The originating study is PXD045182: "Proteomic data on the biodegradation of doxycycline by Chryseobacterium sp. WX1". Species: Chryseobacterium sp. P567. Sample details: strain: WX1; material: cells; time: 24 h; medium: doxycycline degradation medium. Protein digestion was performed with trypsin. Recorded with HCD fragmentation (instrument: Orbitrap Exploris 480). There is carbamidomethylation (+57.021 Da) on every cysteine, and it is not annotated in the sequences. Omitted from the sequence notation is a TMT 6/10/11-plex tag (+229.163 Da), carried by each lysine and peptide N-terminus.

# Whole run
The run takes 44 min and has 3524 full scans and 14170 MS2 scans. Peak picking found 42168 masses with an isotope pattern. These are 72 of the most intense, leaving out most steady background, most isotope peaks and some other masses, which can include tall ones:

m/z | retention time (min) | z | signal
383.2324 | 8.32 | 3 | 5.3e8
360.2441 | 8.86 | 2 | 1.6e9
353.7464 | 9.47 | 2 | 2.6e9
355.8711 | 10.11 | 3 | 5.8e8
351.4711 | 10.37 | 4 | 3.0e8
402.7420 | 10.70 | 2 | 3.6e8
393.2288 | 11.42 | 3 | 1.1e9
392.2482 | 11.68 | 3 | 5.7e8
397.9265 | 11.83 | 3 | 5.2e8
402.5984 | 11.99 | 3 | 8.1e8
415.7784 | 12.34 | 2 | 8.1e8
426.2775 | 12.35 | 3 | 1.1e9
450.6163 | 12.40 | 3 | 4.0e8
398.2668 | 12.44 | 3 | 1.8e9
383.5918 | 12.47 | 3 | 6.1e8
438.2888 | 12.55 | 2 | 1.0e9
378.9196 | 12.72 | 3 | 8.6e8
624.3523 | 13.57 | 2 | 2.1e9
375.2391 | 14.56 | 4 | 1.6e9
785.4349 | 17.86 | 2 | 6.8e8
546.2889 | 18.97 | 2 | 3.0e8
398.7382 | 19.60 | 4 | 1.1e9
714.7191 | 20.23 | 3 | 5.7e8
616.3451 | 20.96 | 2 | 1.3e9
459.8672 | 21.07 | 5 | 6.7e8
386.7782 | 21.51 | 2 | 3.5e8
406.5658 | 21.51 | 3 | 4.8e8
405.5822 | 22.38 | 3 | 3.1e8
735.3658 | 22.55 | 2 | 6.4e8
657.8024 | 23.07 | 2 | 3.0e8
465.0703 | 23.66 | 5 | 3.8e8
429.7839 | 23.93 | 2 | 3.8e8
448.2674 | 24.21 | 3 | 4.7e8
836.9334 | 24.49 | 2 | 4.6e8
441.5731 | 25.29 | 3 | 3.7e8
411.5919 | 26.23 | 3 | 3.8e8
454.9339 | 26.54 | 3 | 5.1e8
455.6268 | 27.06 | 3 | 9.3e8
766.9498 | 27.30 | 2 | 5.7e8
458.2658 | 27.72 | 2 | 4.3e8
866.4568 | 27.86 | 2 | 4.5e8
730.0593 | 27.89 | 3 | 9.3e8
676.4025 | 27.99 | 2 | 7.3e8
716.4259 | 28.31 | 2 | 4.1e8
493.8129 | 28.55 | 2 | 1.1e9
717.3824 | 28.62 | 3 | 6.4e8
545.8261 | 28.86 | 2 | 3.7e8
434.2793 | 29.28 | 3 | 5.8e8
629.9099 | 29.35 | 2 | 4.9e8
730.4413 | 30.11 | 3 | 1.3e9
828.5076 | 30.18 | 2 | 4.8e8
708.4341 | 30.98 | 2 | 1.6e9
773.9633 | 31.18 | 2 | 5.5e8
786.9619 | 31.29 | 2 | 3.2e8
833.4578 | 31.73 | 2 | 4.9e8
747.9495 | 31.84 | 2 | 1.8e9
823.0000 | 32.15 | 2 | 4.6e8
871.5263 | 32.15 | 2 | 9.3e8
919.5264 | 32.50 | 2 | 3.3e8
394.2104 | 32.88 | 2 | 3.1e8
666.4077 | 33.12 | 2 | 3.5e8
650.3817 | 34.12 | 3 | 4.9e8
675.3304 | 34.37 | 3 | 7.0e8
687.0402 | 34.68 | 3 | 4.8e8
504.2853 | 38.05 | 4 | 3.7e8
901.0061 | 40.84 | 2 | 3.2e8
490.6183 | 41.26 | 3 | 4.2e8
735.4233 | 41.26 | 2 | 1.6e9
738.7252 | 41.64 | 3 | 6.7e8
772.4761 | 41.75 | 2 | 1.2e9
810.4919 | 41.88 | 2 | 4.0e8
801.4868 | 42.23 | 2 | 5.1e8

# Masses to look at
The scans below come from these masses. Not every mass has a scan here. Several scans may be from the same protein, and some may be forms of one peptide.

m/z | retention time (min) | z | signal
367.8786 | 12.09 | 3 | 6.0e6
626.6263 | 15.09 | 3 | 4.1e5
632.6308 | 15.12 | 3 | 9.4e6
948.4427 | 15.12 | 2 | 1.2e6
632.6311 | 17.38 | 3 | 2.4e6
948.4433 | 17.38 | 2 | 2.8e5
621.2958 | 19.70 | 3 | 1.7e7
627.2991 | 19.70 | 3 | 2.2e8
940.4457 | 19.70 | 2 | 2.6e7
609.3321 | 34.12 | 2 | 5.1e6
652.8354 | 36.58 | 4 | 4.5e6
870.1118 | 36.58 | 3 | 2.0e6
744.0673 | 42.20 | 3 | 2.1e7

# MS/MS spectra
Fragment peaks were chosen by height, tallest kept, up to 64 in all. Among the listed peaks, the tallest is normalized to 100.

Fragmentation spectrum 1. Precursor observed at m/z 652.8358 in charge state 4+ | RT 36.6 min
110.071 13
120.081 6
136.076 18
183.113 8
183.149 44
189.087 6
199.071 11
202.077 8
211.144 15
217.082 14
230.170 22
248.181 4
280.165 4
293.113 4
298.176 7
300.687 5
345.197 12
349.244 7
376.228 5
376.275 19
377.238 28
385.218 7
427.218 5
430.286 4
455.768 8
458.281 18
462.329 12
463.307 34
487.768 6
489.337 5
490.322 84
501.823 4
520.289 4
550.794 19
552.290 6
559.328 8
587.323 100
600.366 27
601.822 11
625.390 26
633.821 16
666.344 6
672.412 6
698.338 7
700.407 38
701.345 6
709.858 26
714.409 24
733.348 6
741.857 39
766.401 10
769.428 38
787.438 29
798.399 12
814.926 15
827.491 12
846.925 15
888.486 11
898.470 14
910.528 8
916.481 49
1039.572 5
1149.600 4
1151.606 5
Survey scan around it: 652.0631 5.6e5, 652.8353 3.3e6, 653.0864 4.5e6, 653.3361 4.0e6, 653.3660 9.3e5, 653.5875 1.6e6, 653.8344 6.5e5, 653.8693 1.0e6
Best candidate: DLEISEPLSEYEM[Oxidation]LNHSK, probability 99%
Source protein: glycine dehydrogenase (aminomethyl-transferring) (gcvP, A0A411DL98, Chryseobacterium indologenes)
Peak annotations: b3 at 587.323, b6 at 916.481, internal PL-CO at 183.149, y10²⁺ at 741.857, b4 at 700.407, b5-H2O at 769.428, y2 at 463.307, b5 at 787.438, y3 at 600.366, y10-CH4SO²⁺ at 709.858, y4 at 714.409, cleaved tag at 230.170, y1 at 376.275, Y immonium at 136.076, b2 at 458.281, y8²⁺ at 633.821, y12-CH4SO²⁺ at 814.926, internal PL at 211.144, y12²⁺ at 846.925, b6-H2O at 898.470, internal SE at 217.082, H immonium at 110.071, b1 at 345.197, y11²⁺ at 798.399, y5 at 827.491, a6 at 888.486, internal SE-H2O at 199.071, y8-CH4SO²⁺ at 601.822, y11-CH4SO²⁺ at 766.401, y6-CH4SO at 910.528, a3 at 559.328, y6-CH4SO²⁺ at 455.768, internal PLS at 298.176, y9²⁺ at 698.338, y6²⁺ at 487.768, a4 at 672.412, internal SE-CO at 189.087, y10-NH3²⁺ at 733.348, y9-CH4SO²⁺ at 666.344, y7²⁺ at 552.290, internal ISEP at 427.218, y3²⁺ at 300.687, y7-CH4SO at 1039.572, internal PLS-H2O at 280.165, internal EY at 293.113, a2 at 430.286, y7-CH4SO²⁺ at 520.289

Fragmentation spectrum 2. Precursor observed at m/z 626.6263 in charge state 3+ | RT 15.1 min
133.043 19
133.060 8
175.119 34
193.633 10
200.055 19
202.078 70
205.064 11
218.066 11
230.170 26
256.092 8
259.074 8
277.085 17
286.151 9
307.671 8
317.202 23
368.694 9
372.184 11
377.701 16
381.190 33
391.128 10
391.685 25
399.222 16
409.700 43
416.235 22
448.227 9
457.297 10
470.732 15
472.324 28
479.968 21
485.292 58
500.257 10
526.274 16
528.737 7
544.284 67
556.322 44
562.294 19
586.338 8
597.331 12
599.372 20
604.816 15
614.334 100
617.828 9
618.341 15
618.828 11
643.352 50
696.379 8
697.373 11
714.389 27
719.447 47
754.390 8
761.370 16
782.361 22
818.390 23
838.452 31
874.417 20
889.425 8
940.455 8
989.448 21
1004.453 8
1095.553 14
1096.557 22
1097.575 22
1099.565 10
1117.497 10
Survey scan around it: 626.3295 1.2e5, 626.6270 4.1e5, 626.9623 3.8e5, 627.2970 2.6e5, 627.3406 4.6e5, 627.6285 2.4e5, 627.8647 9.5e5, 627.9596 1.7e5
Best candidate: SPAEM[Oxidation]GADCAVGT[Dehydrated]TQR, probability 45%; SPAEM[Oxidation]GADCAVGTT[Dehydrated]QR, probability 45%
Localization is not certain.
Source protein: glycine dehydrogenase (aminomethyl-transferring) (gcvP, A0A411DL98, Chryseobacterium indologenes)
Peak annotations (top candidate): b4 at 614.334, y5 at 544.284, b3 at 485.292, y6 at 643.352, y1 at 175.119, y7 at 714.389, cleaved tag at 230.170, b6 at 818.390, b1 at 317.202, y9 at 989.448, y8 at 874.417, C(cam) immonium at 133.043, b5 at 761.370, y5-H2O at 526.274, b5-CH4SO at 697.373, internal M[Oxidation]GAD at 391.128, y11 at 1117.497, a3 at 457.297, y2-NH3 at 286.151, y7-H2O at 696.379, a4 at 586.338, b6-CH4SO at 754.390, b8 at 1004.453, b7 at 889.425, b8-CH4SO at 940.455

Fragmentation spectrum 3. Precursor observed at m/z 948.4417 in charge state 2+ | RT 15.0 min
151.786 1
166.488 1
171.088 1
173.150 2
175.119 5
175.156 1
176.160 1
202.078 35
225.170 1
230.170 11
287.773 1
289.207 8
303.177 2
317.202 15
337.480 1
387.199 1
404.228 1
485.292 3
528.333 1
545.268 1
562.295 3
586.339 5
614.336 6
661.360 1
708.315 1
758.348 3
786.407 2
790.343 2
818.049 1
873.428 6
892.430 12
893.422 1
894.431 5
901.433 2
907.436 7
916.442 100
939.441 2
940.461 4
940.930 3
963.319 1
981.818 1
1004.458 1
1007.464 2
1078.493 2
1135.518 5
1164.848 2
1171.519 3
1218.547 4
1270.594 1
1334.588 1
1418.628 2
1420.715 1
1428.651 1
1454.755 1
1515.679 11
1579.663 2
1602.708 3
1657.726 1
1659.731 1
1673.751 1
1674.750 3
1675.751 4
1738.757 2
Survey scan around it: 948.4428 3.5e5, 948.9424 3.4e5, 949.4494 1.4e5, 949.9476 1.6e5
Best candidate: SPAEM[Oxidation]GADCAVGTTQR, probability 99%
Source protein: glycine dehydrogenase (aminomethyl-transferring) (gcvP, A0A411DL98, Chryseobacterium indologenes)
Peak annotations: p-CH4SO²⁺ at 916.442, b1 at 317.202, y8 at 892.430, cleaved tag at 230.170, y15-CH4SO at 1515.679, a1 at 289.207, b4 at 614.336, y1 at 175.119, y11 at 1135.518, a4 at 586.339, b8-CH4SO at 940.461, y12-CH4SO at 1218.547, b10-CH4SO at 1171.519, y5 at 562.295, y15-CH4SO²⁺ at 758.348, b3 at 485.292, y14-CH4SO at 1418.628, y9 at 1007.464, y10 at 1078.493, y15²⁺ at 790.343, y2 at 303.177, p-H2O²⁺ at 939.441, b8 at 1004.458, y5-NH3 at 545.268, y3 at 404.228, y6 at 661.360, b11-CH4SO at 1270.594, b11 at 1334.588, y3-NH3 at 387.199

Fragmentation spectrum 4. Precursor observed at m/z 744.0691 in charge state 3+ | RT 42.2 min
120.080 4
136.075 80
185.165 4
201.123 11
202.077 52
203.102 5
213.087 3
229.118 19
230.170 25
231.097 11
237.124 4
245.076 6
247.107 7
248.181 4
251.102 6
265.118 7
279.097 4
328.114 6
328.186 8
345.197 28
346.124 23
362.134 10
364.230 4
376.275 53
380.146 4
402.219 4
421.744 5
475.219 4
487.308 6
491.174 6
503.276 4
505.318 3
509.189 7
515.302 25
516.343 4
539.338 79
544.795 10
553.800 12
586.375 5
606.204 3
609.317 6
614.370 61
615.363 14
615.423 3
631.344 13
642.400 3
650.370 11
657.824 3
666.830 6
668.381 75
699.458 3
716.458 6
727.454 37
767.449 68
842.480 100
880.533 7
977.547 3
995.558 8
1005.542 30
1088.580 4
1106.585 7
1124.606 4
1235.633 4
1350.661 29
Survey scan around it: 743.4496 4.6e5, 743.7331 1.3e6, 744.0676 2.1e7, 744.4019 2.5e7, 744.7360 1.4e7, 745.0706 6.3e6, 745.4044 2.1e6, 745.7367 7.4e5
Best candidate: N[Deamidated]GIVLDYTEDIVEYK, probability 99%
Source protein: glycine dehydrogenase (aminomethyl-transferring) (gcvP, A0A411DL98, Chryseobacterium indologenes)
Peak annotations: b6 at 842.480, Y immonium at 136.075, y2 at 539.338, y3 at 668.381, y4 at 767.449, b4 at 614.370, y1 at 376.275, b5 at 727.454, b7 at 1005.542, b10 at 1350.661, b1 at 345.197, b3 at 515.302, cleaved tag at 230.170, internal TED at 346.124, internal LD at 229.118, y7-H2O²⁺ at 553.800, internal LD-CO at 201.123, y3-H2O at 650.370, internal TE at 231.097, internal DYT-H2O at 362.134, y6 at 995.558, internal VLD at 328.186, internal DYTE at 509.189, internal YT at 265.118, internal YT-H2O at 247.107, y5 at 880.533, b8 at 1106.585, internal DY-CO at 251.102, internal TED-H2O at 328.114, internal ED at 245.076, a3 at 487.308, a4 at 586.375, internal TE-CO at 203.102, b8-H2O at 1088.580, y7 at 1124.606, internal YT-CO at 237.124, b2 at 402.219, b9 at 1235.633, internal DY at 279.097, internal DYT at 380.146, internal TE-H2O at 213.087, a5 at 699.458, y6-H2O at 977.547

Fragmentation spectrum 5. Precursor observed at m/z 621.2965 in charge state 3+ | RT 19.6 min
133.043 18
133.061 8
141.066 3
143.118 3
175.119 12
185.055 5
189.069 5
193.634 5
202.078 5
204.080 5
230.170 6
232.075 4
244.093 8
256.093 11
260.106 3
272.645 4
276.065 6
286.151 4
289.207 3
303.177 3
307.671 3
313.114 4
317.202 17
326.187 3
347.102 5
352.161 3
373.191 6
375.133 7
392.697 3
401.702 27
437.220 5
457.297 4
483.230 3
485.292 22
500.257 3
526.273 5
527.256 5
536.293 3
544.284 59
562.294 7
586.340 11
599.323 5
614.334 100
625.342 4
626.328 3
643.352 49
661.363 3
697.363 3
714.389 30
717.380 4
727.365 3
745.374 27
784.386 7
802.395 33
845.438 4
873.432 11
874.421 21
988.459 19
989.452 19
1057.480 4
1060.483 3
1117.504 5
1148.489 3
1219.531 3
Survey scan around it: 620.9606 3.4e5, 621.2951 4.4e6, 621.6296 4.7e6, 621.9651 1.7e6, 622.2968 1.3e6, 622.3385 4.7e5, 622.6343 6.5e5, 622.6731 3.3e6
Best candidate: SPAEMGADCAVGT[Dehydrated]TQR, probability 45%; SPAEMGADCAVGTT[Dehydrated]QR, probability 45%
Localization is not certain.
Source protein: glycine dehydrogenase (aminomethyl-transferring) (gcvP, A0A411DL98, Chryseobacterium indologenes)
Peak annotations (top candidate): b4 at 614.334, y5 at 544.284, y6 at 643.352, b6 at 802.395, y7 at 714.389, b5 at 745.374, b3 at 485.292, y8 at 874.421, y9 at 989.452, b8 at 988.459, C(cam) immonium at 133.043, b1 at 317.202, y1 at 175.119, a4 at 586.340, b7 at 873.432, internal GAD at 244.093, b6-H2O at 784.386, internal MGAD at 375.133, cleaved tag at 230.170, internal DC at 276.065, y11 at 1117.504, y5-H2O at 526.273, y5-NH3 at 527.256, internal CA-CO at 204.080, internal MG at 189.069, internal ADC at 347.102, a7 at 845.438, internal CA at 232.075, y5²⁺ at 272.645, a5 at 717.380, y2-NH3 at 286.151, a3 at 457.297, y6-H2O at 625.342, b5-H2O at 727.365, y7-NH3 at 697.363, y10 at 1060.483, y2 at 303.177, y6-NH3 at 626.328, b9 at 1148.489, a1 at 289.207, internal GT[Dehydrated] at 141.066, internal MGA at 260.106, b10 at 1219.531

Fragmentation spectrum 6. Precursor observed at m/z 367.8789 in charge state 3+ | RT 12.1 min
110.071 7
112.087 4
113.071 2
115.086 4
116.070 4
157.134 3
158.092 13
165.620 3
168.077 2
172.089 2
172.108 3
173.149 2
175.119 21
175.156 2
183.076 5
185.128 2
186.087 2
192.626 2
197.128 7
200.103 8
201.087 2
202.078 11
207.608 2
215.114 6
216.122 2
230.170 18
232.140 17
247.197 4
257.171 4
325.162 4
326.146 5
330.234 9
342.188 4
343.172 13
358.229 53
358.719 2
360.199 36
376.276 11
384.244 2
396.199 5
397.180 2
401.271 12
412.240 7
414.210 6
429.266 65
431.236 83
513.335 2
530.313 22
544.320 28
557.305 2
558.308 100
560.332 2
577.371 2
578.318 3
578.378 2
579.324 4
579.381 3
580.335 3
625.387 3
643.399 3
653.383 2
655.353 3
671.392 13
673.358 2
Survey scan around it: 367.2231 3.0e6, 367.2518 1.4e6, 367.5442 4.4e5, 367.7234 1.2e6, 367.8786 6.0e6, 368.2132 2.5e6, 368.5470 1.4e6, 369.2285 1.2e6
Best candidate: QAEIAQGR, probability 99%
Source protein: glycine dehydrogenase (aminomethyl-transferring) (gcvP, A0A411DL98, Chryseobacterium indologenes)
Peak annotations: b3 at 558.308, y4 at 431.236, b2 at 429.266, b1 at 358.229, y3 at 360.199, y5 at 544.320, a3 at 530.313, y1 at 175.119, cleaved tag at 230.170, y2 at 232.140, y1-NH3 at 158.092, b4 at 671.392, y3-NH3 at 343.172, a2 at 401.271, a1 at 330.234, internal AQ at 200.103, b2-NH3 at 412.240, y4-NH3 at 414.210, y2-NH3 at 215.114, internal AE-H2O at 183.076, R-NH3 immonium at 112.087, y3-H2O at 342.188, y6-H2O at 655.353, internal IA-CO at 157.134, internal AQ-CO at 172.108, a4 at 643.399, y3-NH3²⁺ at 172.089, internal IA at 185.128, y6 at 673.358, b4-H2O at 653.383, internal AE at 201.087, internal QG at 186.087, y4-NH3²⁺ at 207.608, y4²⁺ at 216.122

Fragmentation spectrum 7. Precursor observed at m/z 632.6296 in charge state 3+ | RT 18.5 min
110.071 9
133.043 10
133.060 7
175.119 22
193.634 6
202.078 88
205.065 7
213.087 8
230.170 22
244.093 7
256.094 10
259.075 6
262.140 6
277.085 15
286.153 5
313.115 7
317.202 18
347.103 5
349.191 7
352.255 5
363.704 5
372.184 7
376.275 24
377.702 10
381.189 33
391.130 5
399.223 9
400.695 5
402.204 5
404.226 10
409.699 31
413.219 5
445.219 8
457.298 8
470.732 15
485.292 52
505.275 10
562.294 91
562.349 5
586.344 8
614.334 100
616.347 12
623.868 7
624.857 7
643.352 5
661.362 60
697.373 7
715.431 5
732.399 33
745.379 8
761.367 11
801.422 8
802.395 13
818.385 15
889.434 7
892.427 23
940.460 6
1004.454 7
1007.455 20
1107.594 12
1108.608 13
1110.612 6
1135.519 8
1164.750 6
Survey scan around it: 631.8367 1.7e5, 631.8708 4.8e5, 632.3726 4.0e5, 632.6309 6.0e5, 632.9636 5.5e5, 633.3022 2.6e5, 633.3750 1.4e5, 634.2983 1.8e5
Same neutral mass as scan 3, in a different charge state, but 4 min later. Recurring here: scan 3's b8, y1, y3, y5, y6, y8, y9 and y11.
Best candidate: SPAEM[Oxidation]GADCAVGTTQR, probability 99%
Source protein: glycine dehydrogenase (aminomethyl-transferring) (gcvP, A0A411DL98, Chryseobacterium indologenes)
Peak annotations: b4 at 614.334, y5 at 562.294, y6 at 661.362, b3 at 485.292, y7 at 732.399, y8 at 892.427, cleaved tag at 230.170, y1 at 175.119, y9 at 1007.455, b1 at 317.202, b6 at 818.385, internal EM[Oxidation] at 277.085, b5 at 761.367, C(cam) immonium at 133.043, y4 at 505.275, y3 at 404.226, y11 at 1135.519, a3 at 457.298, internal GAD at 244.093, b8 at 1004.454, internal M[Oxidation]G at 205.065, b7 at 889.434, b5-CH4SO at 697.373, b8-CH4SO at 940.460, internal EM[Oxidation]-H2O at 259.075, y6-H2O at 643.352, internal M[Oxidation]GAD at 391.130, internal ADC at 347.103, y2-NH3 at 286.153

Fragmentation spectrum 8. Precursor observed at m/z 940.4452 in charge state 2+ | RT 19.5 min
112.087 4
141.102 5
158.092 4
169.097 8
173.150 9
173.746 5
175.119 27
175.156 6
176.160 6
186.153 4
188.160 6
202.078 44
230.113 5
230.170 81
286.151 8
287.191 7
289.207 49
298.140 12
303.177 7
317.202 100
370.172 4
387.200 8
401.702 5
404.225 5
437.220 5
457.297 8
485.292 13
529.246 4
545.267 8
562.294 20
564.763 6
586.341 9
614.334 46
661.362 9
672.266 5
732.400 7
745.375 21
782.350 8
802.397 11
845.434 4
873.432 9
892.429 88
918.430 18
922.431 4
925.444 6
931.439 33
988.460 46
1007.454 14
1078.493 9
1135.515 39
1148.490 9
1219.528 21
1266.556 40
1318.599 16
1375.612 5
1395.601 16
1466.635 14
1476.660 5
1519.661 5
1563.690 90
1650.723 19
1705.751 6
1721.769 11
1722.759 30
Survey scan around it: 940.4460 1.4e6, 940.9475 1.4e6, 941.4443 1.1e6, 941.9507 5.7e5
Compared with scan 7, the neutral mass is about 15.99 Da lighter. Recurring here: that scan's y1, y3, y5, y6, y7, y8, y9 and y11. Shifted by that mass: that scan's b5 to 745.375, b6 to 802.397, b7 to 873.432, b8 to 988.460.
Best candidate: SPAEMGADCAVGTTQR, probability 99%
Source protein: glycine dehydrogenase (aminomethyl-transferring) (gcvP, A0A411DL98, Chryseobacterium indologenes)
Peak annotations: b1 at 317.202, y15 at 1563.690, y8 at 892.429, cleaved tag at 230.170, a1 at 289.207, b8 at 988.460, b4 at 614.334, y12 at 1266.556, y11 at 1135.515, p-H2O²⁺ at 931.439, y1 at 175.119, b10 at 1219.528, b5 at 745.375, y5 at 562.294, b11 at 1318.599, y13 at 1395.601, y9 at 1007.454, y14 at 1466.635, b3 at 485.292, internal PAE at 298.140, b6 at 802.397, y6 at 661.362, y10 at 1078.493, b7 at 873.432, a4 at 586.341, b9 at 1148.490, internal PA at 169.097, y5-NH3 at 545.267, y2-NH3 at 286.151, a3 at 457.297, y15²⁺ at 782.350, y3-NH3 at 387.200, y7 at 732.400, y2 at 303.177, y3 at 404.225, internal TQ at 230.113, internal PA-CO at 141.102, b13 at 1476.660, b12 at 1375.612, y1-NH3 at 158.092, a7 at 845.434, R-NH3 immonium at 112.087

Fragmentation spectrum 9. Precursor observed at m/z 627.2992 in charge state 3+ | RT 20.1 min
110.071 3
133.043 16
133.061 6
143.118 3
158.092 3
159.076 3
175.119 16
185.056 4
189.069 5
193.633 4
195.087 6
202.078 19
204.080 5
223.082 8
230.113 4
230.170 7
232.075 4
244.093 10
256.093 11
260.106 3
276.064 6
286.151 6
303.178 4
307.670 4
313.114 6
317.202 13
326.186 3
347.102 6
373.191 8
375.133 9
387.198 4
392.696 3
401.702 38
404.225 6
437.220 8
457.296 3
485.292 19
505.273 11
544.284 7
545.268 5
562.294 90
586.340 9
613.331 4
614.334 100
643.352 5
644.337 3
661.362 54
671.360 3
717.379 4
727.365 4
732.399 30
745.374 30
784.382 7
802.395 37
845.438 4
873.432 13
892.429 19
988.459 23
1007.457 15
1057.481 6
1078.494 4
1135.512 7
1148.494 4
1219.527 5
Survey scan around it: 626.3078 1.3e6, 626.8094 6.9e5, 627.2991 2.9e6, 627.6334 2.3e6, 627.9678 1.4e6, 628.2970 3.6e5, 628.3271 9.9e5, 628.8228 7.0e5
Same neutral mass as scan 8, at another charge. Shared peaks include scan 8's y3, y5, y6, y7, y8, y9, y10 and y11.
Best candidate: SPAEMGADCAVGTTQR, probability 99%
Source protein: glycine dehydrogenase (aminomethyl-transferring) (gcvP, A0A411DL98, Chryseobacterium indologenes)
Peak annotations: b4 at 614.334, y5 at 562.294, y6 at 661.362, b6 at 802.395, y7 at 732.399, b5 at 745.374, b8 at 988.459, b3 at 485.292, y8 at 892.429, y1 at 175.119, C(cam) immonium at 133.043, y9 at 1007.457, b1 at 317.202, b7 at 873.432, y4 at 505.273, internal GAD at 244.093, internal MGAD at 375.133, a4 at 586.340, cleaved tag at 230.170, b6-H2O at 784.382, y5-H2O at 544.284, y11 at 1135.512, y3 at 404.225, internal ADC at 347.102, y2-NH3 at 286.151, internal DC at 276.064, b10 at 1219.527, internal MG at 189.069, internal CA-CO at 204.080, y6-H2O at 643.352, y5-NH3 at 545.268, internal CA at 232.075, a7 at 845.438, y2 at 303.178, b9 at 1148.494, b5-H2O at 727.365, a5 at 717.379, internal TQ at 230.113, y10 at 1078.494, y3-NH3 at 387.198, internal MGA at 260.106, y6-NH3 at 644.337, internal GT at 159.076, a3 at 457.296, y1-NH3 at 158.092

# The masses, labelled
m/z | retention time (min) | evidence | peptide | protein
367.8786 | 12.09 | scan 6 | QAEIAQGR | gcvP
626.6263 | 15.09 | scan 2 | SPAEM[Oxidation]GADCAVGT[Dehydrated]TQR (site uncertain) | gcvP
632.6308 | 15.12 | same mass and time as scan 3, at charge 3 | SPAEM[Oxidation]GADCAVGTTQR | gcvP
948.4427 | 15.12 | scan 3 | SPAEM[Oxidation]GADCAVGTTQR | gcvP
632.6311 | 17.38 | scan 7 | SPAEM[Oxidation]GADCAVGTTQR | gcvP
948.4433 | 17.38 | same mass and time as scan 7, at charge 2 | SPAEM[Oxidation]GADCAVGTTQR | gcvP
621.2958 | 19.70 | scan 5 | SPAEMGADCAVGT[Dehydrated]TQR (site uncertain) | gcvP
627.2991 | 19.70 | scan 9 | SPAEMGADCAVGTTQR | gcvP
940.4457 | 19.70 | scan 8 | SPAEMGADCAVGTTQR | gcvP
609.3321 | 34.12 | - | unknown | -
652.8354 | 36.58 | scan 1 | DLEISEPLSEYEM[Oxidation]LNHSK | gcvP
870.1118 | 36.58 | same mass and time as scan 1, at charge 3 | DLEISEPLSEYEM[Oxidation]LNHSK | gcvP
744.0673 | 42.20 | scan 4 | N[Deamidated]GIVLDYTEDIVEYK | gcvP

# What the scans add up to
- Scans 1, 2, 3, 4, 5, 6, 7, 8 and 9: 4 peptides of glycine dehydrogenase (aminomethyl-transferring) (gcvP, A0A411DL98, Chryseobacterium indologenes). These scans cover residues 47-64, 108-115, 219-233 and 253-268 of its 952 residues.